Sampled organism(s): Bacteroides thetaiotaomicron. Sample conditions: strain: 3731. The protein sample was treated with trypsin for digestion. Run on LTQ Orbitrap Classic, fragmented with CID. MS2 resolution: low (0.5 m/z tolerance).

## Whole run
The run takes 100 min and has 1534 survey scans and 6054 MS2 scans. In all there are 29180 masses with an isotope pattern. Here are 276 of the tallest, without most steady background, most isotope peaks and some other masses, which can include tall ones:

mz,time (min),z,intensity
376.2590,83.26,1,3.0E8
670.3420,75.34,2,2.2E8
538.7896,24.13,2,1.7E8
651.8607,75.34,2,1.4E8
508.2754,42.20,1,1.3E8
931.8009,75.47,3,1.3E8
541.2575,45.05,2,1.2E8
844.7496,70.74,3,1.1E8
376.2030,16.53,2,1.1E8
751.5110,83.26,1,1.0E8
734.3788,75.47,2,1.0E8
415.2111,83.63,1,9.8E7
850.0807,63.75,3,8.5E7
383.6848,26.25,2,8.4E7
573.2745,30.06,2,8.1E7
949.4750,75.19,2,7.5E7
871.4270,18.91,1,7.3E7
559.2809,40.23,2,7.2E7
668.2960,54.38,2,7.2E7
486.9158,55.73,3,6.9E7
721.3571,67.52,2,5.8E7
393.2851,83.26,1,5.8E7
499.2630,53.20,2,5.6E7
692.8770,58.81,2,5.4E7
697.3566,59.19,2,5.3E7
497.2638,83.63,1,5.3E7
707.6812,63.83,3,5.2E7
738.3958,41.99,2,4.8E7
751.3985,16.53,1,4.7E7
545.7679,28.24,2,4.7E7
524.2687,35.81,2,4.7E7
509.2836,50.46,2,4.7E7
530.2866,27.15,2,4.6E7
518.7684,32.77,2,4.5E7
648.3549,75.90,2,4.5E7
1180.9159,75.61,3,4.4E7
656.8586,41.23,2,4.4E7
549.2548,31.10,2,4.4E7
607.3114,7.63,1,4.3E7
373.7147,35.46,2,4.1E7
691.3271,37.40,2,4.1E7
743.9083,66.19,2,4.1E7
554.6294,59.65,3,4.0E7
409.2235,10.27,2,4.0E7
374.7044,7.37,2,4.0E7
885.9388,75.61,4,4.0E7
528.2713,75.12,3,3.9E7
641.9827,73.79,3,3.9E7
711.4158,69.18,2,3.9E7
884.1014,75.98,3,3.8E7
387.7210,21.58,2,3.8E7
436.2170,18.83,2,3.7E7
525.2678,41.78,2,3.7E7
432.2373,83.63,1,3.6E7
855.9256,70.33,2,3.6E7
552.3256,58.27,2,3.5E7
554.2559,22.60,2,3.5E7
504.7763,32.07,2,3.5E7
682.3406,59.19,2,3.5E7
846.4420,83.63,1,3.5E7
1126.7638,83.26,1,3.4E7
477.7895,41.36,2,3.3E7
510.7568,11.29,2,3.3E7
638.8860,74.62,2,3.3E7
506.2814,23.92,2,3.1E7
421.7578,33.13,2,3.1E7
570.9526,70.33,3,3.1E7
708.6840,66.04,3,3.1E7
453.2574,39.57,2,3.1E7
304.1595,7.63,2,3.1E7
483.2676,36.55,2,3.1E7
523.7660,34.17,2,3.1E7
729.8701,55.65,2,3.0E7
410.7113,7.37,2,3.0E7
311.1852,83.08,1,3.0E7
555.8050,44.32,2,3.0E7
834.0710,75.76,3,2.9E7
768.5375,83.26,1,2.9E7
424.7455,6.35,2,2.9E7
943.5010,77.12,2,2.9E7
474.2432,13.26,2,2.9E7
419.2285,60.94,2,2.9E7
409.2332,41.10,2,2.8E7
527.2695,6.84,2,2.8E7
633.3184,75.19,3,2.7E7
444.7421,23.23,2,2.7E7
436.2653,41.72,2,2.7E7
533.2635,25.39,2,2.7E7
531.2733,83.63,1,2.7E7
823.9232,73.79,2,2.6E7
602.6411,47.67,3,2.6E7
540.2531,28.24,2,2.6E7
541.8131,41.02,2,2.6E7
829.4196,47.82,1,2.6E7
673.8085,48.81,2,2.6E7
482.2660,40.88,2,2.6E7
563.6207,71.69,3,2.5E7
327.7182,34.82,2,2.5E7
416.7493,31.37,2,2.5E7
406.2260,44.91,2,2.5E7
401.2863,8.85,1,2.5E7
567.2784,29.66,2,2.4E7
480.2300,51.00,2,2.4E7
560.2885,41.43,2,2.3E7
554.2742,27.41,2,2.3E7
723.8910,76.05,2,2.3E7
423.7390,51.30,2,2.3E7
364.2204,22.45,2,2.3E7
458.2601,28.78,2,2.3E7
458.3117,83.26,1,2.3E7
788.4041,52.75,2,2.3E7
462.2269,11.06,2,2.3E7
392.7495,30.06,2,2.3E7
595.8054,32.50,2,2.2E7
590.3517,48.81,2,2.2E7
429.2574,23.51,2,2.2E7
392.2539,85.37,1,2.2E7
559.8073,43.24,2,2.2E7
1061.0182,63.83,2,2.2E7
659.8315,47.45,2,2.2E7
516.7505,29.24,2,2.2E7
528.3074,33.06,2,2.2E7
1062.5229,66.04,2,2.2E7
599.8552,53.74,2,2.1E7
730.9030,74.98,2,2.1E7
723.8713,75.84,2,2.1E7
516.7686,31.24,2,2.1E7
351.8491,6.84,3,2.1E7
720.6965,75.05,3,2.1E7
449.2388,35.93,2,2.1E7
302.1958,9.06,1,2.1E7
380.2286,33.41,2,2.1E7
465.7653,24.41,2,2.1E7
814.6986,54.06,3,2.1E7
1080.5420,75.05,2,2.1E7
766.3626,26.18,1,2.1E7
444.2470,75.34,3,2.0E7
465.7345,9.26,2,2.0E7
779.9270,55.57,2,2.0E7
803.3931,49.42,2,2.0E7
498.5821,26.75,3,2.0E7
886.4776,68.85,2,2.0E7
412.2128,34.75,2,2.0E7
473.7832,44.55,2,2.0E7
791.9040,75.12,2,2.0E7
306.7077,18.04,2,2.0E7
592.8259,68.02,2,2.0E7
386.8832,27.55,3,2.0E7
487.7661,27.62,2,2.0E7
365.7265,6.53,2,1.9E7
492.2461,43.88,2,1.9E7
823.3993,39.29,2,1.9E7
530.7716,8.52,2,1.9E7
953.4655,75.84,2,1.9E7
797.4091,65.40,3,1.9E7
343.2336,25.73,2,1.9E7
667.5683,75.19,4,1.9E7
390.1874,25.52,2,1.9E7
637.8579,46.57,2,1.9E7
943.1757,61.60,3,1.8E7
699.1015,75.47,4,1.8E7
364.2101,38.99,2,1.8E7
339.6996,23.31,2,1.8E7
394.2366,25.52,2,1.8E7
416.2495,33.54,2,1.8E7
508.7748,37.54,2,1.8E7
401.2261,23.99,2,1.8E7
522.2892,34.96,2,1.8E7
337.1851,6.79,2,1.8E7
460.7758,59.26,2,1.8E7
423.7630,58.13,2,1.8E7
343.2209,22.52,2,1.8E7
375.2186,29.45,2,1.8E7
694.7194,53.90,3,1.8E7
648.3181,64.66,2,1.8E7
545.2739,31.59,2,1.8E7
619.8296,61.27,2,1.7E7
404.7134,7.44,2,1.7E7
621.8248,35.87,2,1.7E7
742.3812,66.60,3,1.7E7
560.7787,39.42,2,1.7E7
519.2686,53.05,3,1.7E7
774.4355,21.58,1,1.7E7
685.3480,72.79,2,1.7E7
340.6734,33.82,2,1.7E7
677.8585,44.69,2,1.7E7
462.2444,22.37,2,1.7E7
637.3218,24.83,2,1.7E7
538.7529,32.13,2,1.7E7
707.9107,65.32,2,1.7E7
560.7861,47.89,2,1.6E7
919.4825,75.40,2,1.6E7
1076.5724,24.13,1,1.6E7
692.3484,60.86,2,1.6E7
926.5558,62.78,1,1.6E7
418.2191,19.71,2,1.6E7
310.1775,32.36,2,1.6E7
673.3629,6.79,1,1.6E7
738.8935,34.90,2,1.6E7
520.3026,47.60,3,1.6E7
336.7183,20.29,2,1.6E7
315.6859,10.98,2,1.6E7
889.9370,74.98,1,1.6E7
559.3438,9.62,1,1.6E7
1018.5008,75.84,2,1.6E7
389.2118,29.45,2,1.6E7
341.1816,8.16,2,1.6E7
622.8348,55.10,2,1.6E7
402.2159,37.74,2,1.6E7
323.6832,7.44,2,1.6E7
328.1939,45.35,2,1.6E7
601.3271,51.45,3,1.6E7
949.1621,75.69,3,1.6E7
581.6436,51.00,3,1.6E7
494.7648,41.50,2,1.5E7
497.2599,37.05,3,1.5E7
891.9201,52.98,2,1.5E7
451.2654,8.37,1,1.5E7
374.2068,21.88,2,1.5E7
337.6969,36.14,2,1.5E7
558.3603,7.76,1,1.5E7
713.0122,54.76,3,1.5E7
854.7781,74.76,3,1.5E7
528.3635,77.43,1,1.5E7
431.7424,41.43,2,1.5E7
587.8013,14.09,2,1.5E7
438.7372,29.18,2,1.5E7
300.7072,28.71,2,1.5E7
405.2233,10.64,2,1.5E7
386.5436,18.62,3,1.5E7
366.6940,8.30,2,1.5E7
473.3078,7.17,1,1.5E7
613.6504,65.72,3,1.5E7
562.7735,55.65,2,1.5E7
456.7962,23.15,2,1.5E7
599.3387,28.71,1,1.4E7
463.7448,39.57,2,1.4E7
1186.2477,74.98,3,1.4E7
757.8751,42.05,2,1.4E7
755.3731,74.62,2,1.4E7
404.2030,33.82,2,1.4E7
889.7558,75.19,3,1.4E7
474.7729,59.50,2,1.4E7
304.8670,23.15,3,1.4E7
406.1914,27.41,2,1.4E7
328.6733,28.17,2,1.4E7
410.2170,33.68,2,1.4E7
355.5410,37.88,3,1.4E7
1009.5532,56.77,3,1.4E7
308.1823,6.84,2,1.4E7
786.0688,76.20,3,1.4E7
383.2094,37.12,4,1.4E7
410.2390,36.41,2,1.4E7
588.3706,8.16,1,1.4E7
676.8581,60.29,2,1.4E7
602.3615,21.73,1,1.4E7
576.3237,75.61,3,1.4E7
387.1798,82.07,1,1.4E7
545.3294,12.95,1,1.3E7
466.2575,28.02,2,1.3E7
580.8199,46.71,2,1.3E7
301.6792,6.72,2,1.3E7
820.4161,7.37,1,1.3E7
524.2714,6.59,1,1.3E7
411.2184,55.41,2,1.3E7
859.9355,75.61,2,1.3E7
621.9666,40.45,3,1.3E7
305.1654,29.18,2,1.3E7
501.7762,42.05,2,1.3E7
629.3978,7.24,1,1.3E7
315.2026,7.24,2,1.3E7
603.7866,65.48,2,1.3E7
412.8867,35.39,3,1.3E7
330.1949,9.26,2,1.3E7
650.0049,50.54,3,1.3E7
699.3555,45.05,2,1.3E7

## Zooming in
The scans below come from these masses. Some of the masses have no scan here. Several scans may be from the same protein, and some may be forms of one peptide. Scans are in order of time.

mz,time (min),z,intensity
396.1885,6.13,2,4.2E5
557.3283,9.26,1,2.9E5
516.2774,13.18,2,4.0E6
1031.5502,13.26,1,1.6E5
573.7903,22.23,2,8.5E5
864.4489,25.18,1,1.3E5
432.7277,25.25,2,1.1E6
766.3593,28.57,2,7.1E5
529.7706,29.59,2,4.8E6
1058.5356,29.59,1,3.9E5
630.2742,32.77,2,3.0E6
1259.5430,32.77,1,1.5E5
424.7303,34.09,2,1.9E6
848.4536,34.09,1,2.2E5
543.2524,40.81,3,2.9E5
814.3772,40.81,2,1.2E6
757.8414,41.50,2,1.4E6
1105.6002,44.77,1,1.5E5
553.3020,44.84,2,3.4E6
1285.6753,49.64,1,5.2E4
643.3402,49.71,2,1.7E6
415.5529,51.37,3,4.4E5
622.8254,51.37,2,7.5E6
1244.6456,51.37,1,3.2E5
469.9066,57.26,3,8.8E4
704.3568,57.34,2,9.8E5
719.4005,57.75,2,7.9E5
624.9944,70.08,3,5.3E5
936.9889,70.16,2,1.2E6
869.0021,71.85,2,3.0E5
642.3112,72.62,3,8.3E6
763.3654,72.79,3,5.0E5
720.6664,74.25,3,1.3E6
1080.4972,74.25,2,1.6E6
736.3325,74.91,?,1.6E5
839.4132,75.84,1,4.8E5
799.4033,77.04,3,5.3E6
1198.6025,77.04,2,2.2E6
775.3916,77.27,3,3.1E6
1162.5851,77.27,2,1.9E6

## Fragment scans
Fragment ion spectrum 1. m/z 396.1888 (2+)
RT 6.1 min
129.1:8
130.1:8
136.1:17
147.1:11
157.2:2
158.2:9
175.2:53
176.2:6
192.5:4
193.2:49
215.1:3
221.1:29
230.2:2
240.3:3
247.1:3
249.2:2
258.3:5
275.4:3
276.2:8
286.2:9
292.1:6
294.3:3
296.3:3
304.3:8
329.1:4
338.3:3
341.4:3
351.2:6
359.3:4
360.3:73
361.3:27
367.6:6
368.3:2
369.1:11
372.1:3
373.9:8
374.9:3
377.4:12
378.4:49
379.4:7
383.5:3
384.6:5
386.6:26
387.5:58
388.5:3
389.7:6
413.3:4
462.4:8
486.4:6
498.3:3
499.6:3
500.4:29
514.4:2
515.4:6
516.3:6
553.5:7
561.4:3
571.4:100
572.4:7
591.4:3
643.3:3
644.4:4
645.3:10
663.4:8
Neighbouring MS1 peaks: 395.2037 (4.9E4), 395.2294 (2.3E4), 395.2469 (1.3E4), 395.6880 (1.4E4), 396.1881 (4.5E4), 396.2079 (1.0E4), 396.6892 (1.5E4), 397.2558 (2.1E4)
Labelled peaks: 147.1 = y1 +K, 276.2 = y2 +E, 413.3 = y3 +H, 500.4 = y4 +S, 571.4 = y5 +A, 286.2 = y5++, 221.1 = b2 +GY, 292.1 = b3 +A, 516.3 = b5 +SH, 645.3 = b6 +E, 498.3 = b5-H2O, 193.2 = a2, 387.5 = precursor-H2O++, 136.1 = Y immonium, 572.4 = y5 13C
ID: GYASHEK (confidence 0.99)

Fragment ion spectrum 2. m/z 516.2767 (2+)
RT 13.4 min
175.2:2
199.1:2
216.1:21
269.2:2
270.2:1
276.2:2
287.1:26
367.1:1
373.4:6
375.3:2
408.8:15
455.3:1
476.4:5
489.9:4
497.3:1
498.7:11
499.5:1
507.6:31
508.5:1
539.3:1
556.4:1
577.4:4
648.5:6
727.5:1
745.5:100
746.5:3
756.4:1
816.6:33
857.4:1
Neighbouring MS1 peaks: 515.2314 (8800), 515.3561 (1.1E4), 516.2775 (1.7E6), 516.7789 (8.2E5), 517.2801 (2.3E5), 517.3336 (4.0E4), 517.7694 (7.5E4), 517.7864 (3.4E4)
Labelled peaks: 175.2 = y1 +R, 276.2 = y2 +T, 375.3 = y3 +V, 476.4 = y4 +T, 577.4 = y5 +T, 648.5 = y6 +A, 745.5 = y7 +P, 373.4 = y7++, 816.6 = y8 +A, 408.8 = y8++, 216.1 = b2 +TN, 287.1 = b3 +A, 455.3 = b5 +PA, 756.4 = b8 +TTV, 727.5 = y7-H2O, 199.1 = b2-NH3, 269.2 = b3-H2O, 507.6 = precursor-H2O++, 746.5 = y7 13C
ID: TNAPATTVTR (confidence 0.99)

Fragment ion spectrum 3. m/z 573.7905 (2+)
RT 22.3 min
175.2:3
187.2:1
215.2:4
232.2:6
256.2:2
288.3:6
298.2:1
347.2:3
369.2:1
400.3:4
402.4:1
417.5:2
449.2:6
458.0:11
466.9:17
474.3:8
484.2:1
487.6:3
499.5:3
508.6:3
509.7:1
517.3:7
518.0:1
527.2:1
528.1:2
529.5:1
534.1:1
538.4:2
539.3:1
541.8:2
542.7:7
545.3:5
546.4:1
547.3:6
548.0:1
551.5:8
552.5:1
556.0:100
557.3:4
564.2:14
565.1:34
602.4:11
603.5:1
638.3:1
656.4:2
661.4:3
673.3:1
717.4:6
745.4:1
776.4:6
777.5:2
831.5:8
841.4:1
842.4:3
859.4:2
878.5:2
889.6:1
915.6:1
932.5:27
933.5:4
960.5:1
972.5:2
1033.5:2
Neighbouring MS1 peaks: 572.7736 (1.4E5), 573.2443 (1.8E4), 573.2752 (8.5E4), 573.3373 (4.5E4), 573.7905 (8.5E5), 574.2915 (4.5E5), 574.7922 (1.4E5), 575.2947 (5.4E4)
Labelled peaks: 175.2 = y1 +R, 474.3 = y4 +GEL, 602.4 = y5 +Q, 717.4 = y6 +D, 932.5 = y8 +TN, 466.9 = y8++, 1033.5 = y9 +T, 215.2 = b2 +IT, 545.3 = b5 +TND, 400.3 = y3-NH3, 458.0 = y8-H2O++, 656.4 = b6-NH3, 842.4 = b8-NH3, 565.1 = precursor-H2O++, 546.4 = b5 13C, 603.5 = y5 13C, 933.5 = y8 13C
ID: ITTNDQGELR (confidence 0.99)

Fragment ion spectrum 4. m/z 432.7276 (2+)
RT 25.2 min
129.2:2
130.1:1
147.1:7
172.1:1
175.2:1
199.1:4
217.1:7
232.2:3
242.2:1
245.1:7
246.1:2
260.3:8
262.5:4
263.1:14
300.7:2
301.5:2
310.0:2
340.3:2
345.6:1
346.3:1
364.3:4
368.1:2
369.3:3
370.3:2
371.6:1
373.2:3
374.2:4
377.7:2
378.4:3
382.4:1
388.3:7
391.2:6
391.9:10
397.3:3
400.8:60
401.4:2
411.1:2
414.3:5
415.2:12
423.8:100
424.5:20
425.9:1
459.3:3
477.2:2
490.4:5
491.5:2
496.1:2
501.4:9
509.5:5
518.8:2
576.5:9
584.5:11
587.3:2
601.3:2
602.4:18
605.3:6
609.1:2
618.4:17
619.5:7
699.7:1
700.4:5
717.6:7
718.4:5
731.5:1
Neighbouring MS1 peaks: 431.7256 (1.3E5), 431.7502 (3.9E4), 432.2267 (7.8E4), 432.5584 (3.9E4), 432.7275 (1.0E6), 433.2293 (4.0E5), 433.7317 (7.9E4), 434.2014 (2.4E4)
Labelled peaks: 147.1 = y1 +K, 260.3 = y2 +I, 388.3 = y3 +Q, 501.4 = y4 +I, 602.4 = y5 +T, 717.6 = y6 +D, 263.1 = b2 +M[+15.9949]D, 364.3 = b3 +T, 605.3 = b5 +IQ, 718.4 = b6 +I, 584.5 = y5-H2O, 245.1 = b2-H2O, 459.3 = b4-H2O, 423.8 = precursor-H2O++
ID: M[+15.9949]DTIQIK (confidence 0.99)

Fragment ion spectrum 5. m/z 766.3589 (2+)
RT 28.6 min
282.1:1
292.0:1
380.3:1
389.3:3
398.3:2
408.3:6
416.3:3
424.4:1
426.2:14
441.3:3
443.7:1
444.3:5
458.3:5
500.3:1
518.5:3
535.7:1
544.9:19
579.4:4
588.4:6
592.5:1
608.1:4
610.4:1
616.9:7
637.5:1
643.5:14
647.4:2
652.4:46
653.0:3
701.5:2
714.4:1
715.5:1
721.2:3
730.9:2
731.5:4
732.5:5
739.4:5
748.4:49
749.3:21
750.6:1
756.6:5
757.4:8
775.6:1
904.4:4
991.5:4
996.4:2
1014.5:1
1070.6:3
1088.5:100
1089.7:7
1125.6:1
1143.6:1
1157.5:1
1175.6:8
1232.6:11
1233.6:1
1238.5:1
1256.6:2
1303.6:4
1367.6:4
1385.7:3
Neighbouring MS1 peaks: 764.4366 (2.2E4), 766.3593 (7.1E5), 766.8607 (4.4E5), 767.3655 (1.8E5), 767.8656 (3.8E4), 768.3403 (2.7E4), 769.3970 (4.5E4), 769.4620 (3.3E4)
Labelled peaks: 389.3 = y3 +LEK, 518.5 = y4 +E, 647.4 = y5 +E, 904.4 = y7 +EQ, 991.5 = y8 +S, 1088.5 = y9 +P, 544.9 = y9++, 1175.6 = y10 +S, 588.4 = y10++, 1232.6 = y11 +G, 616.9 = y11++, 1303.6 = y12 +A, 652.4 = y12++, 444.3 = b5, 1014.5 = b10, 1256.6 = b12 +EL, 1070.6 = y9-H2O, 579.4 = y10-H2O++, 643.5 = y12-H2O++, 426.2 = b5-H2O, 739.4 = b8-H2O, 996.4 = b10-H2O, 1125.6 = b11-H2O, 1367.6 = b13-H2O, 416.3 = a5, 1089.7 = y9 13C, 1233.6 = y11 13C
ID: EVAGSPSEQEELEK (confidence 0.99)

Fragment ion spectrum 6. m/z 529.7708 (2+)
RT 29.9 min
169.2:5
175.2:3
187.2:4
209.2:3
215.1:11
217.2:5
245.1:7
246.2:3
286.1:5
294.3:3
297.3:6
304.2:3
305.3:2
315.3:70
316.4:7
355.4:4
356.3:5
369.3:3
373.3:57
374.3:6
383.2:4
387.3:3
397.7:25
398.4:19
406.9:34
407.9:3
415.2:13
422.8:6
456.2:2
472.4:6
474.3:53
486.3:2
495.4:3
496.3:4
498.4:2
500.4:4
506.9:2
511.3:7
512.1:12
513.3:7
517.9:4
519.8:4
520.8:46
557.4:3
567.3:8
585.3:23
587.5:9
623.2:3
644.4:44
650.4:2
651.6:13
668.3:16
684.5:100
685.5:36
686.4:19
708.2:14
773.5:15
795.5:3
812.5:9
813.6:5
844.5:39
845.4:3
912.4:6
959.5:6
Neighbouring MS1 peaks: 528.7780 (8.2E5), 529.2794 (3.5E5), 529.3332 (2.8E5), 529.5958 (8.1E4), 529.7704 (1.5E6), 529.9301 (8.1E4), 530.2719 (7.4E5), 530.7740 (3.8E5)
Labelled peaks: 373.3 = y3 +PEK, 474.3 = y4 +T, 587.5 = y5 +L, 294.3 = y5++, 644.4 = y6 +G, 773.5 = y7 +E, 844.5 = y8 +A, 422.8 = y8++, 959.5 = y9 +D, 215.1 = b2 +VD, 286.1 = b3 +A, 415.2 = b4 +E, 585.3 = b6 +GL, 686.4 = b7 +T, 356.3 = y3-NH3, 456.2 = y4-H2O, 567.3 = b6-H2O, 668.3 = b7-H2O, 187.2 = a2, 557.4 = a6, 520.8 = precursor-H2O++, 374.3 = y3 13C, 845.4 = y8 13C
ID: VDAEGLTPEK (confidence 0.99)

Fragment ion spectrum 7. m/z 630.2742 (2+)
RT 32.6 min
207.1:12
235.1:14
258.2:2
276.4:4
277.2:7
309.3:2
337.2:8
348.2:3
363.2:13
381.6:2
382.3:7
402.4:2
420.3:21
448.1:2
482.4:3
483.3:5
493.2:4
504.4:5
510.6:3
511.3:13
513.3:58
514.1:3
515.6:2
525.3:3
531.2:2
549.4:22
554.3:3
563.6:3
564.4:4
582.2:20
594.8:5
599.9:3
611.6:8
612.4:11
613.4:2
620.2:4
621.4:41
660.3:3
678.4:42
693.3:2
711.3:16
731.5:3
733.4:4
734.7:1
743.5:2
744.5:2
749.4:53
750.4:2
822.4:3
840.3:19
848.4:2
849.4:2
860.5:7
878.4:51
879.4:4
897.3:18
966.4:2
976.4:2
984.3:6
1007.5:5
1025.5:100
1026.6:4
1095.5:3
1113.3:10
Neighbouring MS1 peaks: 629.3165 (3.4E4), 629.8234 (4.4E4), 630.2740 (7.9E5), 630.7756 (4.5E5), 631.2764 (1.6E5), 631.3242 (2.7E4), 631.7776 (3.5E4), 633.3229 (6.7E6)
Labelled peaks: 276.4 = y2 +EK, 363.2 = y3 +S, 420.3 = y4 +G, 549.4 = y5 +E, 678.4 = y6 +E, 749.4 = y7 +A, 878.4 = y8 +E, 1025.5 = y9 +F, 513.3 = y9++, 594.8 = y10++ +Y, 235.1 = b2 +AY, 382.3 = b3 +F, 511.3 = b4 +E, 582.2 = b5 +A, 711.3 = b6 +E, 840.3 = b7 +E, 897.3 = b8 +G, 984.3 = b9 +S, 1113.3 = b10 +E, 531.2 = y5-H2O, 660.3 = y6-H2O, 731.5 = y7-H2O, 860.5 = y8-H2O, 1007.5 = y9-H2O, 493.2 = b4-H2O, 564.4 = b5-H2O, 822.4 = b7-H2O, 966.4 = b9-H2O, 1095.5 = b10-H2O, 207.1 = a2, 483.3 = a4, 554.3 = a5, 621.4 = precursor-H2O++, 750.4 = y7 13C, 1026.6 = y9 13C
ID: AYFEAEEGSEK (confidence 0.99)

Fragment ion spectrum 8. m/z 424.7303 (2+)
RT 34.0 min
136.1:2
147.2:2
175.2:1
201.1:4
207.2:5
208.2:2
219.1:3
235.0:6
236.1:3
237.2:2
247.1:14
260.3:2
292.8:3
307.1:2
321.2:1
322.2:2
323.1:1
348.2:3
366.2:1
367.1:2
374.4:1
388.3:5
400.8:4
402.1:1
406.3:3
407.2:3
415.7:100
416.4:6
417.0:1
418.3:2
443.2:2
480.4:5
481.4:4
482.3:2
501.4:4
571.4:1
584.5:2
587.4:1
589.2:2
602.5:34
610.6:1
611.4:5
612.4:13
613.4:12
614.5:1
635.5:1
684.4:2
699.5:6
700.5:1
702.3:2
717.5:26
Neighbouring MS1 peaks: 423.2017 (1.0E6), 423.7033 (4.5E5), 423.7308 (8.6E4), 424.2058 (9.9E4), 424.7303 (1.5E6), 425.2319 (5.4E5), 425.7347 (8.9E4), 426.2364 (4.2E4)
Relative to scan 4, the neutral mass is about 15.99 Da lighter. Recurring here: that scan's y1, y2, y3, y4, y5 and y6. Moved by the same mass: scan 4's b2 to 247.1, b3 to 348.2.
Labelled peaks: 147.2 = y1 +K, 260.3 = y2 +I, 388.3 = y3 +Q, 501.4 = y4 +I, 602.5 = y5 +T, 717.5 = y6 +D, 247.1 = b2 +MD, 348.2 = b3 +T, 584.5 = y5-H2O, 699.5 = y6-H2O, 684.4 = b6-H2O, 219.1 = a2, 415.7 = precursor-H2O++
ID: MDTIQIK (confidence 0.99)

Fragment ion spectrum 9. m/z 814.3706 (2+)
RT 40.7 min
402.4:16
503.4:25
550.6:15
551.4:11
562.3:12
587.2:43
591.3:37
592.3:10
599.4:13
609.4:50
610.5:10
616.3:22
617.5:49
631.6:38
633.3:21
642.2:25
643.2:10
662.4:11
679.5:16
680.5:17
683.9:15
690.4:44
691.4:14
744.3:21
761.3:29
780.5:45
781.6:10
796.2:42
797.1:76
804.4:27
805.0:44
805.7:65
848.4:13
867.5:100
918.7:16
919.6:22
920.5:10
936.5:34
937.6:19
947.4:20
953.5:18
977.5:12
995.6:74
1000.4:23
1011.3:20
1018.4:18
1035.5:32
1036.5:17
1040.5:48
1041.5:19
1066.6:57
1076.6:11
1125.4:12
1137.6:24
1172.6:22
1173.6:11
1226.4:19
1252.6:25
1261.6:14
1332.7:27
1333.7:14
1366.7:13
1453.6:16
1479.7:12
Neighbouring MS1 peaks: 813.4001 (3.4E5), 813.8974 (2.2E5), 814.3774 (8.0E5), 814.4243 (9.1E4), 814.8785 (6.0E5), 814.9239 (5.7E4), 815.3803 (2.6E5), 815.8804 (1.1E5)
Labelled peaks: 402.4 = y3 +NIR, 503.4 = y4 +T, 617.5 = y5 +N, 780.5 = y6 +Y, 867.5 = y7 +S, 995.6 = y8 +Q, 1066.6 = y9 +A, 1137.6 = y10 +A, 1252.6 = y11 +D, 1366.7 = y12 +N, 683.9 = y12++, 562.3 = b5, 633.3 = b6 +A, 761.3 = b7 +Q, 848.4 = b8 +S, 1011.3 = b9 +Y, 1125.4 = b10 +N, 1226.4 = b11 +T, 1453.6 = b13 +NI, 599.4 = y5-H2O, 977.5 = y8-H2O, 616.3 = b6-NH3, 744.3 = b7-NH3, 805.7 = precursor-H2O++, 781.6 = y6 13C
ID: NFNDAAQSYNTNIR (confidence 0.90)

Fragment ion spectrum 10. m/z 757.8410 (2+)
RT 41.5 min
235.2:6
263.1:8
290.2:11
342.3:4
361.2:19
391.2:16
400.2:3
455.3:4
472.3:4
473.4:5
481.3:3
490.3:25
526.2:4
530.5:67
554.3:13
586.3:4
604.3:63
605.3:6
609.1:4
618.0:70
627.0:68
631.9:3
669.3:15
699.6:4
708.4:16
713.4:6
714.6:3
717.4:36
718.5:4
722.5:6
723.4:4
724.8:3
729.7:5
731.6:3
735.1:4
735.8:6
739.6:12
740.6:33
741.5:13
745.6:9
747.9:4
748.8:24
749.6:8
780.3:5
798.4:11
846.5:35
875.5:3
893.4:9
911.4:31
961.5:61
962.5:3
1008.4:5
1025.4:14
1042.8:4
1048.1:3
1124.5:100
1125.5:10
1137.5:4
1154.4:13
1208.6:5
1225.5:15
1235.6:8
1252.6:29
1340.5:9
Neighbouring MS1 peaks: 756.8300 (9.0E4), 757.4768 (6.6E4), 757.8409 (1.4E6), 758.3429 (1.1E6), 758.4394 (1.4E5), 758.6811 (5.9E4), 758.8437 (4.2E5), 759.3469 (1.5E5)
Labelled peaks: 290.2 = y2 +DR, 361.2 = y3 +A, 490.3 = y4 +E, 604.3 = y5 +N, 717.4 = y6 +L, 846.5 = y7 +E, 961.5 = y8 +D, 481.3 = y8++, 1124.5 = y9 +Y, 1252.6 = y10 +Q, 627.0 = y10++, 708.4 = y11++ +Y, 263.1 = b2 +VY, 391.2 = b3 +Q, 554.3 = b4 +Y, 669.3 = b5 +D, 798.4 = b6 +E, 911.4 = b7 +L, 1025.4 = b8 +N, 1154.4 = b9 +E, 1225.5 = b10 +A, 1340.5 = b11 +D, 586.3 = y5-H2O, 1235.6 = y10-NH3, 618.0 = y10-H2O++, 780.3 = b6-H2O, 893.4 = b7-H2O, 1008.4 = b8-NH3, 1137.5 = b9-NH3, 1208.6 = b10-NH3, 235.2 = a2, 526.2 = a4, 748.8 = precursor-H2O++, 605.3 = y5 13C, 718.5 = y6 13C, 962.5 = y8 13C, 1125.5 = y9 13C
ID: VYQYDELNEADR (confidence 0.99)

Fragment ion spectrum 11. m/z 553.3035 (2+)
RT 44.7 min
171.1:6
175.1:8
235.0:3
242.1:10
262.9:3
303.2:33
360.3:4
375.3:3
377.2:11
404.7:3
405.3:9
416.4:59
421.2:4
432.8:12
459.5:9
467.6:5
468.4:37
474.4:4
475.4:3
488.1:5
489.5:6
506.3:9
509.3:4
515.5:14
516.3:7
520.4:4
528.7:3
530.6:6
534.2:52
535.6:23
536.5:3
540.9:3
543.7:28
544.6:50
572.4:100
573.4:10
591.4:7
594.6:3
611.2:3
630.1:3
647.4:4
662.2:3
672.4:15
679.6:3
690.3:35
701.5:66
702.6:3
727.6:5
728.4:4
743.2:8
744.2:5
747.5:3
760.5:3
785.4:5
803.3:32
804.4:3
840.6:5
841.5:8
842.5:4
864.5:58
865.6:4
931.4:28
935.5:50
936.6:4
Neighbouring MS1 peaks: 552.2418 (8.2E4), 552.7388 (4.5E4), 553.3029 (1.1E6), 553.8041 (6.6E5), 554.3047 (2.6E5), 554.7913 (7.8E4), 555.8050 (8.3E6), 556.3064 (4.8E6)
Labelled peaks: 175.1 = y1 +R, 303.2 = y2 +Q, 416.4 = y3 +L, 515.5 = y4 +V, 572.4 = y5 +G, 701.5 = y6 +E, 864.5 = y7 +Y, 432.8 = y7++, 935.5 = y8 +A, 468.4 = y8++, 171.1 = b2 +GI, 242.1 = b3 +A, 405.3 = b4 +Y, 534.2 = b5 +E, 591.4 = b6 +G, 690.3 = b7 +V, 803.3 = b8 +L, 931.4 = b9 +Q, 459.5 = y8-H2O++, 672.4 = b7-H2O, 785.4 = b8-H2O, 377.2 = a4, 506.3 = a5, 544.6 = precursor-H2O++, 573.4 = y5 13C, 702.6 = y6 13C, 804.4 = b8 13C, 865.6 = y7 13C, 936.6 = y8 13C
ID: GIAYEGVLQR (confidence 0.99)

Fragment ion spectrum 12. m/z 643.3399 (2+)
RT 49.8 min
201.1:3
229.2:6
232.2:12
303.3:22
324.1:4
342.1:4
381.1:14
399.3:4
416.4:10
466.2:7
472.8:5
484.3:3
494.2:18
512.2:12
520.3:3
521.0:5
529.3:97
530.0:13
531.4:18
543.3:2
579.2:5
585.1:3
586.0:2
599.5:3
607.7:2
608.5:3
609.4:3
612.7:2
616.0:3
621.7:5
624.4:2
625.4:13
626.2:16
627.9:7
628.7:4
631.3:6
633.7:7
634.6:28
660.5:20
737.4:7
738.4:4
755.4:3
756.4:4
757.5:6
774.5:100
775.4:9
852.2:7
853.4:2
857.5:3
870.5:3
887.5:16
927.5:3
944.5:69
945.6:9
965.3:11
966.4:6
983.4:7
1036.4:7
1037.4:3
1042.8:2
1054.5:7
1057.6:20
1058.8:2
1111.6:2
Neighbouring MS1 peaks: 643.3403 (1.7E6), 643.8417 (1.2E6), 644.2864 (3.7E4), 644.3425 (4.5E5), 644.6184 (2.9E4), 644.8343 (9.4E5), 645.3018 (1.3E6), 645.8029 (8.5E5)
Labelled peaks: 232.2 = y2 +GR, 303.3 = y3 +A, 416.4 = y4 +I, 531.4 = y5 +D, 660.5 = y6 +E, 774.5 = y7 +N, 887.5 = y8 +L, 944.5 = y9 +G, 472.8 = y9++, 1057.6 = y10 +I, 529.3 = y10++, 229.2 = b2 +EV, 512.2 = b5 +IGL, 755.4 = b7 +NE, 983.4 = b9 +DI, 1111.6 = b11 +AG, 756.4 = y7-H2O, 757.5 = y7-NH3, 927.5 = y9-NH3, 608.5 = b6-H2O, 609.4 = b6-NH3, 737.4 = b7-H2O, 634.6 = precursor-H2O++, 775.4 = y7 13C, 945.6 = y9 13C, 1058.8 = y10 13C
ID: EVIGLNEDIAGR (confidence 0.99)

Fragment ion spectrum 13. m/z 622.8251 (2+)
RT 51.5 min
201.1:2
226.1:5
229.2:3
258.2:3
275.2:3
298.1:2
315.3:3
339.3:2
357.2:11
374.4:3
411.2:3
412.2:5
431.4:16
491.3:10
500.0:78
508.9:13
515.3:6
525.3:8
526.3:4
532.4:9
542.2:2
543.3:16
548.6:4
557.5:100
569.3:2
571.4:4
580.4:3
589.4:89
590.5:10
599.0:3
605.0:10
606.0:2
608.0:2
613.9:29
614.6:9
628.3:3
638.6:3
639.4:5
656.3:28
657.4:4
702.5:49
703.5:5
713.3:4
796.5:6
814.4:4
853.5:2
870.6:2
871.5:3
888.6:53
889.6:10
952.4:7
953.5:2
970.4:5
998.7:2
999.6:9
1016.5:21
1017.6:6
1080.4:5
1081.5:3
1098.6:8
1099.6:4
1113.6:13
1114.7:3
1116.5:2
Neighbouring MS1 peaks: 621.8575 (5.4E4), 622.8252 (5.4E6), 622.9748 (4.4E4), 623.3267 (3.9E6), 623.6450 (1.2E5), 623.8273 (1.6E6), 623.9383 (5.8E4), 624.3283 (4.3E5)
Labelled peaks: 275.2 = y2 +QK, 374.4 = y3 +V, 431.4 = y4 +G, 532.4 = y5 +T, 589.4 = y6 +G, 702.5 = y7 +L, 888.6 = y8 +W, 1016.5 = y9 +Q, 508.9 = y9++, 1113.6 = y10 +P, 557.5 = y10++, 229.2 = b2 +MP, 543.3 = b4 +QW, 656.3 = b5 +L, 713.3 = b6 +G, 814.4 = b7 +T, 871.5 = b8 +G, 970.4 = b9 +V, 1098.6 = b10 +Q, 258.2 = y2-NH3, 571.4 = y6-H2O, 999.6 = y9-NH3, 500.0 = y9-H2O++, 525.3 = b4-H2O, 639.4 = b5-NH3, 796.5 = b7-H2O, 853.5 = b8-H2O, 952.4 = b9-H2O, 201.1 = a2, 628.3 = a5, 357.2 = b3 or y3-NH3, 613.9 = precursor-H2O++, 614.6 = precursor-NH3++, 590.5 = y6 13C, 657.4 = b5 13C, 703.5 = y7 13C, 889.6 = y8 13C, 1017.6 = y9 13C, 1099.6 = b10 13C, 1114.7 = y10 13C
ID: MPQWLGTGVQK (confidence 0.99)

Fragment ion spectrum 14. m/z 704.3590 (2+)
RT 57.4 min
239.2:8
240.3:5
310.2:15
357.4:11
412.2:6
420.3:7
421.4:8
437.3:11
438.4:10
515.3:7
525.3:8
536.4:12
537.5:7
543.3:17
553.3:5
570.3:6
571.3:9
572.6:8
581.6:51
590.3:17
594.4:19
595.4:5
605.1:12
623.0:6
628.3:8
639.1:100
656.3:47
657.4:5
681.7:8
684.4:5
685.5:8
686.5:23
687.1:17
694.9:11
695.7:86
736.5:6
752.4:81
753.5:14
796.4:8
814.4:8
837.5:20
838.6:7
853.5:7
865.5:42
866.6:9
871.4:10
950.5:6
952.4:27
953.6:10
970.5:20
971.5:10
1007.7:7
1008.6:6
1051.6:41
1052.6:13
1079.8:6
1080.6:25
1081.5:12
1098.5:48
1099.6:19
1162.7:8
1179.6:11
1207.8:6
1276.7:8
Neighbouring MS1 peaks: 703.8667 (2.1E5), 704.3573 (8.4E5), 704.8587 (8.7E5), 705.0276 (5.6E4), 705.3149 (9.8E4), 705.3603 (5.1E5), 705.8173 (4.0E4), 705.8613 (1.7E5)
Relative to scan 13, this peptide measures about 163.07 Da heavier. Recurring here: that scan's b4, b5, b7, b8, b9 and b10. Moved by the same mass: that scan's y4 to 594.4 (y5 here), y6 to 752.4 (y7 here), y7 to 865.5 (y8 here), y8 to 1051.6 (y9 here), y9 to 1179.6 (y10 here).
Labelled peaks: 310.2 = y2 +KY, 594.4 = y5 +GVQ, 752.4 = y7 +GT, 865.5 = y8 +L, 1051.6 = y9 +W, 1179.6 = y10 +Q, 590.3 = y10++, 1276.7 = y11 +P, 639.1 = y11++, 543.3 = b4, 656.3 = b5 +L, 814.4 = b7 +GT, 871.4 = b8 +G, 970.5 = b9 +V, 1098.5 = b10 +Q, 420.3 = y3-H2O, 421.4 = y3-NH3, 1162.7 = y10-NH3, 525.3 = b4-H2O, 796.4 = b7-H2O, 853.5 = b8-H2O, 1080.6 = b10-H2O, 515.3 = a4, 628.3 = a5, 695.7 = precursor-H2O++, 595.4 = y5 13C, 657.4 = b5 13C, 753.5 = y7 13C, 866.6 = y8 13C, 971.5 = b9 13C, 1052.6 = y9 13C, 1099.6 = b10 13C
ID: MPQWLGTGVQKY (confidence 0.99)

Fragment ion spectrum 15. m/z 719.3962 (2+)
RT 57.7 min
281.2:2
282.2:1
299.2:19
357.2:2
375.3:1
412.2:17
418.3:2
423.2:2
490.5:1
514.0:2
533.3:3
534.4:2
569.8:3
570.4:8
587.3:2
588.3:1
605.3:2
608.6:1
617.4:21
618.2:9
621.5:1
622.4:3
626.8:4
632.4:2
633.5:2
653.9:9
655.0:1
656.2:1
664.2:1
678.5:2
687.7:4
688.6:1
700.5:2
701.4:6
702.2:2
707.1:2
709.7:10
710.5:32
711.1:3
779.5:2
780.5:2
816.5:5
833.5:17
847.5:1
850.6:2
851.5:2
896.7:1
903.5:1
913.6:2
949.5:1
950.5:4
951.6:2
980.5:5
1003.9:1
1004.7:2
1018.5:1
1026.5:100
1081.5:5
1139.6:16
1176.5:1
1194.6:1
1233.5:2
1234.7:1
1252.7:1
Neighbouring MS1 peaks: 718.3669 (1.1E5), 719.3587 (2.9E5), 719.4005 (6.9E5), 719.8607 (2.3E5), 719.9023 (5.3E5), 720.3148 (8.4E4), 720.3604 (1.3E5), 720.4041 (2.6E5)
Labelled peaks: 816.5 = y7, 1026.5 = y9 +PL, 514.0 = y9++, 1139.6 = y10 +L, 570.4 = y10++, 626.8 = y11++ +L, 299.2 = b3 +NAL, 412.2 = b4 +L, 622.4 = b6 +PL, 847.5 = b8 +PQ, 605.3 = b6-NH3, 710.5 = precursor-H2O++
ID: NALLPLPQSEIDK (confidence 0.80); or anything else (confidence 0.20)

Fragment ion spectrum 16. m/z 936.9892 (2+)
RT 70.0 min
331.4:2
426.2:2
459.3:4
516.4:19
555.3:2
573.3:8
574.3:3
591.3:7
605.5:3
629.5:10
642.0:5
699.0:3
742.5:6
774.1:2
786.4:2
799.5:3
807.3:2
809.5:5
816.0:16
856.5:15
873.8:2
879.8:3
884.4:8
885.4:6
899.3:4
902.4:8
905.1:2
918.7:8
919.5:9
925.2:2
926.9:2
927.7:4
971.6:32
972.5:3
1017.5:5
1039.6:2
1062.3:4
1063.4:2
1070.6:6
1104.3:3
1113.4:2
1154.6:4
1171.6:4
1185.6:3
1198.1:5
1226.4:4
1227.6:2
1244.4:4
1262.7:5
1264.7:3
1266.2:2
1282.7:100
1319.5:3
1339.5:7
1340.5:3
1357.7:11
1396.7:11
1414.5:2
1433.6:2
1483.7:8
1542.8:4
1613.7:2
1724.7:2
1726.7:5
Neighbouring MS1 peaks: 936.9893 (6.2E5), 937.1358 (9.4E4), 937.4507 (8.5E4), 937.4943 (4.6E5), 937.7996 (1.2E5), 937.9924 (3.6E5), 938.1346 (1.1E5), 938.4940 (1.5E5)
Labelled peaks: 331.4 = y3 +ALK, 516.4 = y6 +GGA, 629.5 = y7 +I, 742.5 = y8 +L, 799.5 = y9 +G, 856.5 = y10 +G, 971.6 = y11 +D, 1070.6 = y12 +V, 1185.6 = y13 +D, 1282.7 = y14 +P, 642.0 = y14++, 1396.7 = y15 +N, 699.0 = y15++, 1483.7 = y16 +S, 816.0 = y17++ +F, 591.3 = b5, 902.4 = b8 +PDV, 1017.5 = b9 +D, 1357.7 = b13, 1542.8 = b16 +GGA, 1264.7 = y14-H2O, 573.3 = b5-H2O, 786.4 = b7-NH3, 884.4 = b8-H2O, 1113.4 = b11-H2O, 972.5 = y11 13C
ID: ELFSNPDVDGGLIGGAALK (confidence 0.99)

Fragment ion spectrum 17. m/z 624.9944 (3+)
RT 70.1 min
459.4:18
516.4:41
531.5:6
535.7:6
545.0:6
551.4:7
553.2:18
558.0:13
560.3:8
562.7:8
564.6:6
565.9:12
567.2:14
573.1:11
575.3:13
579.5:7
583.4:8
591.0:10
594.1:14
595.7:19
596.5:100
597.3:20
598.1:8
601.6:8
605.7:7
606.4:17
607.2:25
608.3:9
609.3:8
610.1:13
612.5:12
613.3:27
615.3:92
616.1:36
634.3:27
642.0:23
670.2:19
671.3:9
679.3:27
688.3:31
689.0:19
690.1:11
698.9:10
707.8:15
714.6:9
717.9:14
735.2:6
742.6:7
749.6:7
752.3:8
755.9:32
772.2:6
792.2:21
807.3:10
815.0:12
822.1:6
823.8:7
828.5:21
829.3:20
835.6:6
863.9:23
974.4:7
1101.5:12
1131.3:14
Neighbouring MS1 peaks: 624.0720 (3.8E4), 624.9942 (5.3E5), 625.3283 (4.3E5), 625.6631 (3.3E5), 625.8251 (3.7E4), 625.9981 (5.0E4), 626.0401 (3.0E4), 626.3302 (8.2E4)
Labelled peaks: 459.4 = y5, 516.4 = y6 +G, 535.7 = y12++, 642.0 = y14++ +PD, 688.3 = b6, 679.3 = b13++, 707.8 = b14++ +G, 772.2 = b16++ +GA, 612.5 = y7-NH3, 698.9 = y15++ or b14-H2O++
ID: ELFSNPDVDGGLIGGAALK (confidence 0.90)

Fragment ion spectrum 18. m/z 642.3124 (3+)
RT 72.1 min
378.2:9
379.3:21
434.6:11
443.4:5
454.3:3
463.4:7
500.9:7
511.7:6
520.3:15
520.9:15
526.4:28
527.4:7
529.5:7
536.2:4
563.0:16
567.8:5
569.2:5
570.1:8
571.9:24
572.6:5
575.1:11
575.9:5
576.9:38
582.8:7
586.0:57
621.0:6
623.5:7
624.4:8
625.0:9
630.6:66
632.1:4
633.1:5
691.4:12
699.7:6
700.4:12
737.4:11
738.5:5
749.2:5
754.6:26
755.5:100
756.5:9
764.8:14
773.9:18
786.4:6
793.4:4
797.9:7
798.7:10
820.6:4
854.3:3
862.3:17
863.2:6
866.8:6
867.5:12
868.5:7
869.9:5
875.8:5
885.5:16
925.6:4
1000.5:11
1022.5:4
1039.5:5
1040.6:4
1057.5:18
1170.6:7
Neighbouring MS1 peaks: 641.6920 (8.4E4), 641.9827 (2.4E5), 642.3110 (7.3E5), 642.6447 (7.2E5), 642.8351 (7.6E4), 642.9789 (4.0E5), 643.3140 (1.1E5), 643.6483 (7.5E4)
Labelled peaks: 379.3 = y3 +GFR, 526.4 = y4 +F, 867.5 = y7 +LNN, 570.1 = y10++ +VDG, 786.4 = b7, 885.5 = b8 +V, 443.4 = b8++, 1000.5 = b9 +D, 500.9 = b9++, 1057.5 = b10 +G, 529.5 = b10++, 1170.6 = b11 +L, 586.0 = b11++, 737.4 = y6-NH3, 1022.5 = y9-NH3, 576.9 = b11-H2O++, 520.3 = y9++ or b10-H2O++, 754.6 = y13-H2O++ or y6, 527.4 = y4 13C, 738.5 = y6-NH3 13C, 868.5 = y7 13C
ID: ADVLHYSVDGLNNFGFR picked at isotope +1 (confidence 0.85); or anything else (confidence 0.15)

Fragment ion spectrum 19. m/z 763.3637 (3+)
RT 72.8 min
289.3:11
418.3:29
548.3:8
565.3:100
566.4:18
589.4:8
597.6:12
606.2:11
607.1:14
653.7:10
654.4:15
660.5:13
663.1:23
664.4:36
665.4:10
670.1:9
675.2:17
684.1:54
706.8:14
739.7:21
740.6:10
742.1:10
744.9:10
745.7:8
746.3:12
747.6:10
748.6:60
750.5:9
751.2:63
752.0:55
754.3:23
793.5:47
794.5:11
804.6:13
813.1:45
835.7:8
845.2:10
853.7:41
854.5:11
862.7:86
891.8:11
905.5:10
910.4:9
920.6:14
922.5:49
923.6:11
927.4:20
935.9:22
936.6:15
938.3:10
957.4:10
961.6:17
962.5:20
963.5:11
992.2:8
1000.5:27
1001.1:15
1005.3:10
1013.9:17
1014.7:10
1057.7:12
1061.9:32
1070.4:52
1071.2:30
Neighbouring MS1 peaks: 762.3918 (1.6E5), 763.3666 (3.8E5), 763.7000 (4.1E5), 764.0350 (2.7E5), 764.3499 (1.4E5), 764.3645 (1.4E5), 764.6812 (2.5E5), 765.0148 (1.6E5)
Labelled peaks: 289.3 = y2 +NR, 418.3 = y3 +E, 565.3 = y4 +F, 664.4 = y5 +V, 793.5 = y6 +E, 922.5 = y7 +E, 589.4 = b5, 660.5 = b6 +A, 684.1 = b12++, 748.6 = b13++ +E, 813.1 = b14++ +E, 862.7 = b15++ +V, 935.9 = b16++ +F, 1000.5 = b17++ +E, 1057.7 = b18++ +N, 548.3 = y4-NH3, 566.4 = y4 13C, 665.4 = y5 13C, 794.5 = y6 13C, 923.6 = y7 13C
ID: KLAEFASYNDNLEEVFENR (confidence 0.99)

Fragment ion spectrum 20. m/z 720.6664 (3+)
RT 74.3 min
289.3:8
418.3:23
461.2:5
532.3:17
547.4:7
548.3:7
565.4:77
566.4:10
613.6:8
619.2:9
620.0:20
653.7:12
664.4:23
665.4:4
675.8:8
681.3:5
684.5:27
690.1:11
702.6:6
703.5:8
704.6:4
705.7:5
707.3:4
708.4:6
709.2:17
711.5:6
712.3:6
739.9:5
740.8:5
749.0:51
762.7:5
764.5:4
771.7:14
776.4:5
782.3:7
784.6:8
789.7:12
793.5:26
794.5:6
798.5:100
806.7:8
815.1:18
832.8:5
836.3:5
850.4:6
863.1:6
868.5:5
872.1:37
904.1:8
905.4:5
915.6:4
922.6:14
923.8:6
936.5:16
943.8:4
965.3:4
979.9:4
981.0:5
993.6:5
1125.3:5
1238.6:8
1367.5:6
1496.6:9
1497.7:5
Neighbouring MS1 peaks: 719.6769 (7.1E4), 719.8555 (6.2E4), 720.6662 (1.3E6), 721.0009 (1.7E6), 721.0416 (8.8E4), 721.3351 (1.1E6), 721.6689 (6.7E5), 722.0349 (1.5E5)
Relative to scan 19, this peptide measures about 128.09 Da lighter. Recurring here: that scan's y2, y3, y4, y5, y6 and y7. Moved by the same mass, divided by the ion's charge: scan 19's b5 to 461.2 (b4 here), b6 to 532.3 (b5 here), b12++ to 620.0 (b11++ here), b13++ to 684.5 (b12++ here), b14++ to 749.0 (b13++ here).
Labelled peaks: 289.3 = y2 +NR, 418.3 = y3 +E, 565.4 = y4 +F, 664.4 = y5 +V, 793.5 = y6 +E, 922.6 = y7 +E, 690.1 = y11++, 771.7 = y12++ +Y, 815.1 = y13++ +S, 850.4 = y14++ +A, 461.2 = b4, 532.3 = b5 +A, 619.2 = b6 +S, 782.3 = b7 +Y, 1238.6 = b11, 620.0 = b11++, 1367.5 = b12 +E, 684.5 = b12++, 1496.6 = b13 +E, 749.0 = b13++, 798.5 = b14++ +V, 872.1 = b15++ +F, 936.5 = b16++ +E, 547.4 = y4-H2O, 776.4 = y6-NH3, 905.4 = y7-NH3, 764.5 = b7-H2O, 739.9 = b13-H2O++, 789.7 = b14-H2O++, 863.1 = b15-H2O++, 868.5 = a8, 566.4 = y4 13C, 665.4 = y5 13C, 794.5 = y6 13C, 923.8 = y7 13C, 1497.7 = b13 13C
ID: LAEFASYNDNLEEVFENR (confidence 0.99)

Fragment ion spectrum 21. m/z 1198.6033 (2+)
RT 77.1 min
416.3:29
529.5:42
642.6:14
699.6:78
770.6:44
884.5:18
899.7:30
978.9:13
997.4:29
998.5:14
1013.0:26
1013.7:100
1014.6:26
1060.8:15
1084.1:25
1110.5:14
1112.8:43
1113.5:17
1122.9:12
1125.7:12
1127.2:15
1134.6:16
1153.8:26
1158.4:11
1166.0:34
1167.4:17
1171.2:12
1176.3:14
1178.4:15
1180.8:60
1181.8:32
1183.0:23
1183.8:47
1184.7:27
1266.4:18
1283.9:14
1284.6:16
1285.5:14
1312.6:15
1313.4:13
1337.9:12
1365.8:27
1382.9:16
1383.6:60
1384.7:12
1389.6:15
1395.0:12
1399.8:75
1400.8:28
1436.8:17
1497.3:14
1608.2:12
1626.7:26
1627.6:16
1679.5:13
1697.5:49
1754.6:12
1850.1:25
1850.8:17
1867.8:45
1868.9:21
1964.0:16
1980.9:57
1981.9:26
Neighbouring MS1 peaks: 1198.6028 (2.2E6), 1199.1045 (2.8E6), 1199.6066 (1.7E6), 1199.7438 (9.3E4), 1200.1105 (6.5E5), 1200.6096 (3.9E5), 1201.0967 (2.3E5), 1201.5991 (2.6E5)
Labelled peaks: 416.3 = y4, 529.5 = y5 +I, 642.6 = y6 +L, 699.6 = y7 +G, 770.6 = y8 +A, 899.7 = y9 +E, 1013.7 = y10 +N, 1112.8 = y11 +V, 1183.8 = y12 +A, 1312.6 = y13 +E, 1399.8 = y14 +S, 1060.8 = y20++, 884.5 = b7, 997.4 = b8 +I, 1284.6 = b11 +SEA, 1383.6 = b12 +V, 1626.7 = b14 +NE, 1754.6 = b16 +AG, 1867.8 = b17 +L, 1980.9 = b18 +I, 1365.8 = b12-H2O, 1850.8 = b17-NH3, 1964.0 = b18-NH3, 998.5 = b8 13C, 1014.6 = y10 13C, 1184.7 = y12 13C, 1285.5 = b11 13C, 1313.4 = y13 13C, 1384.7 = b12 13C, 1400.8 = y14 13C, 1627.6 = b14 13C, 1868.9 = b17 13C, 1981.9 = b18 13C
ID: YIFSDEEISEAVNEAGLIIGAR (confidence 0.99)

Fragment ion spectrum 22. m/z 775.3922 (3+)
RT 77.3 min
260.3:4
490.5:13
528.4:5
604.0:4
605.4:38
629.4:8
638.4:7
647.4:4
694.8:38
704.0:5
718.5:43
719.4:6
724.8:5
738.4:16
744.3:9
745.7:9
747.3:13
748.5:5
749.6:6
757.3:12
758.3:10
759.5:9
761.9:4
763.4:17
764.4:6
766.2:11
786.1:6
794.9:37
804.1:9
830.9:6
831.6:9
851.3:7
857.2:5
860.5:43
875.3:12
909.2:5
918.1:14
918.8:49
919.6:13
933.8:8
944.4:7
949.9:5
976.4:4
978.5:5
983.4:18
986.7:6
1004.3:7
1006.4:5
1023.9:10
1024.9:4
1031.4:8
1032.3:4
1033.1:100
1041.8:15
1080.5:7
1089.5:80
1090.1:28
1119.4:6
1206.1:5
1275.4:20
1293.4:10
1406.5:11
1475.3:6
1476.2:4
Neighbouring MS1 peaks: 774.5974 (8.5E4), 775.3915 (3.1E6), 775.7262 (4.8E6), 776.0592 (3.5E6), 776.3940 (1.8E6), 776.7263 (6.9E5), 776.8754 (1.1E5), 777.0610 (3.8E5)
Labelled peaks: 260.3 = y2 +IK, 490.5 = y4 +MV, 605.4 = y5 +D, 718.5 = y6 +L, 831.6 = y7 +L, 918.8 = y8 +S, 1031.4 = y9 +I, 1041.8 = y19++, 528.4 = b5, 744.3 = b7 +SE, 875.3 = b8 +M, 1004.3 = b9 +E, 1119.4 = b10 +D, 1293.4 = b12 +SS, 647.4 = b12++, 1406.5 = b13 +I, 704.0 = b13++, 747.3 = b14++ +S, 804.1 = b15++ +L, 860.5 = b16++ +L, 918.1 = b17++ +D, 983.4 = b18++ +M, 1033.1 = b19++ +V, 1089.5 = b20++ +I, 1275.4 = b12-H2O, 638.4 = b12-H2O++, 694.8 = b13-H2O++, 738.4 = b14-H2O++, 794.9 = b15-H2O++, 851.3 = b16-H2O++, 1023.9 = b19-H2O++, 1080.5 = b20-H2O++, 719.4 = y6 13C, 919.6 = y8 13C, 1032.3 = y9 13C
ID: IEALTSEMEDSSISLLDMVIK (confidence 0.99)

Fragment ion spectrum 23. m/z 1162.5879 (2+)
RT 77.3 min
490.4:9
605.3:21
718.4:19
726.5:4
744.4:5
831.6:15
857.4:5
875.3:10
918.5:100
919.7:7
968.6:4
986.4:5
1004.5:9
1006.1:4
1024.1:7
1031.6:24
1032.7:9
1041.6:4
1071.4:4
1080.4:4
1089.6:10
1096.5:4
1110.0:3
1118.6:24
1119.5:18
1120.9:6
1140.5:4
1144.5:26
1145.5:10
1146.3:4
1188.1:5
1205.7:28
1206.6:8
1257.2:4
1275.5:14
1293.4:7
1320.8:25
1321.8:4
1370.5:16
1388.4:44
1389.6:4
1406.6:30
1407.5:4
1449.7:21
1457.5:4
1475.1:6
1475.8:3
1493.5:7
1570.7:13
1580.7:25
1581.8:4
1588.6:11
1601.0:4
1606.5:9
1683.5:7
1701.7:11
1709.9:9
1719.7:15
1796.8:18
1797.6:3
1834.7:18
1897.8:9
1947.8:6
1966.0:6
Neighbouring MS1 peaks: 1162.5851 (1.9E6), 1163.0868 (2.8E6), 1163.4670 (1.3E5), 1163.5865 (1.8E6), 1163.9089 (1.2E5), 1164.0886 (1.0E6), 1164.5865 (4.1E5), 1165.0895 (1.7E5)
Same neutral mass as scan 22, in a different charge state and at about the same time. Shared peaks include that scan's b13, y4, y5, y6, y7, y8, y9 and y19++.
Labelled peaks: 490.4 = y4, 605.3 = y5 +D, 718.4 = y6 +L, 831.6 = y7 +L, 918.5 = y8 +S, 1031.6 = y9 +I, 1118.6 = y10 +S, 1205.7 = y11 +S, 1320.8 = y12 +D, 1449.7 = y13 +E, 1580.7 = y14 +M, 1709.9 = y15 +E, 1796.8 = y16 +S, 1897.8 = y17 +T, 1006.1 = y18++ +L, 1041.6 = y19++ +A, 744.4 = b7, 875.3 = b8 +M, 1004.5 = b9 +E, 1406.6 = b13, 1493.5 = b14 +S, 1719.7 = b16 +LL, 1834.7 = b17 +D, 1966.0 = b18 +M, 857.4 = b8-H2O, 986.4 = b9-H2O, 1275.5 = b12-H2O, 1588.6 = b15-H2O, 1947.8 = b18-H2O, 919.7 = y8 13C, 1032.7 = y9 13C, 1321.8 = y12 13C, 1407.5 = b13 13C, 1581.8 = y14 13C
ID: IEALTSEMEDSSISLLDMVIK (confidence 0.99)

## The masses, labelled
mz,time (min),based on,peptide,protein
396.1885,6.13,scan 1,GYASHEK,LemA family protein (A0A0P0FT99)
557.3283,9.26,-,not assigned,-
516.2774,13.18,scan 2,TNAPATTVTR,DNA-directed RNA polymerase subunit omega (A0A0P0EZG0)
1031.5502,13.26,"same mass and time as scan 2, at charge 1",TNAPATTVTR,DNA-directed RNA polymerase subunit omega (A0A0P0EZG0)
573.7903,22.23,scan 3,ITTNDQGELR,Membrane protein (A0A679HAQ0)
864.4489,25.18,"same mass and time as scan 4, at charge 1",M[+15.9949]DTIQIK,hpt
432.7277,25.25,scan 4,M[+15.9949]DTIQIK,hpt
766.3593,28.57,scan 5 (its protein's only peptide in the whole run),EVAGSPSEQEELEK,Malate dehydrogenase (A0A0P0F9V9) (rests on one peptide)
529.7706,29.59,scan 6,VDAEGLTPEK,LemA family protein (A0A0P0FT99)
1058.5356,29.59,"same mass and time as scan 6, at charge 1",VDAEGLTPEK,LemA family protein (A0A0P0FT99)
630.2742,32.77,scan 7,AYFEAEEGSEK,LemA family protein (A0A0P0FT99)
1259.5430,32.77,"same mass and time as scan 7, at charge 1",AYFEAEEGSEK,LemA family protein (A0A0P0FT99)
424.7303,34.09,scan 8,MDTIQIK,hpt
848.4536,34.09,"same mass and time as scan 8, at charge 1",MDTIQIK,hpt
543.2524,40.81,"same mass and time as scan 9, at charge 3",NFNDAAQSYNTNIR,LemA family protein (A0A0P0FT99)
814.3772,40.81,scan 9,NFNDAAQSYNTNIR,LemA family protein (A0A0P0FT99)
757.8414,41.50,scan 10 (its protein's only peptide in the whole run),VYQYDELNEADR,cdd (rests on one peptide)
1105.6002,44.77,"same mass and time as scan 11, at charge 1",GIAYEGVLQR,Polysaccharide deacetylase (A0A0P0FRK4)
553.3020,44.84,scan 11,GIAYEGVLQR,Polysaccharide deacetylase (A0A0P0FRK4)
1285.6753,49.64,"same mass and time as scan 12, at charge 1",EVIGLNEDIAGR,hpt
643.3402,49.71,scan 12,EVIGLNEDIAGR,hpt
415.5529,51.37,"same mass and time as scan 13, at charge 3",MPQWLGTGVQK,Cardiolipin synthase N-terminal domain-containing protein (A0A174VF89)
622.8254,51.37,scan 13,MPQWLGTGVQK,Cardiolipin synthase N-terminal domain-containing protein (A0A174VF89)
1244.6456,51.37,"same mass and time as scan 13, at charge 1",MPQWLGTGVQK,Cardiolipin synthase N-terminal domain-containing protein (A0A174VF89)
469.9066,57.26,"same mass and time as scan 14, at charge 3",MPQWLGTGVQKY,Cardiolipin synthase N-terminal domain-containing protein (A0A174VF89)
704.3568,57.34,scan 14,MPQWLGTGVQKY,Cardiolipin synthase N-terminal domain-containing protein (A0A174VF89)
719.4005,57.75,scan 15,NALLPLPQSEIDK (uncertain),"Membrane protein (A0A679HAQ0), if the peptide is right"
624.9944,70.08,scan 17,ELFSNPDVDGGLIGGAALK,tpiA
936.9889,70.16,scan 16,ELFSNPDVDGGLIGGAALK,tpiA
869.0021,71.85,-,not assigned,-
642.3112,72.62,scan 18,ADVLHYSVDGLNNFGFR picked at isotope +1,Porin family protein (A0A0P0FET4)
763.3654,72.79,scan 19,KLAEFASYNDNLEEVFENR,DNA-directed RNA polymerase subunit omega (A0A0P0EZG0)
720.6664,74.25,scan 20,LAEFASYNDNLEEVFENR,DNA-directed RNA polymerase subunit omega (A0A0P0EZG0)
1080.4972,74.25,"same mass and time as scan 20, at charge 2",LAEFASYNDNLEEVFENR,DNA-directed RNA polymerase subunit omega (A0A0P0EZG0)
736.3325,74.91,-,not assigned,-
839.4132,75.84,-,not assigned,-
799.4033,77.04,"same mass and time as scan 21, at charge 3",YIFSDEEISEAVNEAGLIIGAR,Polysaccharide deacetylase (A0A0P0FRK4)
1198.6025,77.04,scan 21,YIFSDEEISEAVNEAGLIIGAR,Polysaccharide deacetylase (A0A0P0FRK4)
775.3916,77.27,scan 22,IEALTSEMEDSSISLLDMVIK,Flagellar motor protein MotA (A0A0P0FB67)
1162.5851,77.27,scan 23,IEALTSEMEDSSISLLDMVIK,Flagellar motor protein MotA (A0A0P0FB67)

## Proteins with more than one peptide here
- Scans 1, 6, 7 and 9: 4 peptides of LemA family protein (DW780_17645, A0A0P0FT99). These scans cover residues 60-66, 84-93, 147-160 and 177-187 of its 193 residues.
- Scans 2, 19 and 20: 3 peptides of DNA-directed RNA polymerase subunit omega (BatF92_24970, A0A0P0EZG0). These scans cover residues 6-15 and 52-70 of its 111 residues.
- Scans 4, 8 and 12: 2 peptides of Hypoxanthine phosphoribosyltransferase (hpt, A0A0N7IAL7). These scans cover residues 1-7 and 85-96 of its 178 residues.
- Scans 11 and 21: 2 peptides of Polysaccharide deacetylase (BatF92_14980, A0A0P0FRK4). These scans cover residues 53-84 of its 158 residues.
- Scans 13 and 14: 2 peptides of Cardiolipin synthase N-terminal domain-containing protein (BatF92_02300, A0A174VF89). These scans cover residues 57-68 of its 68 residues.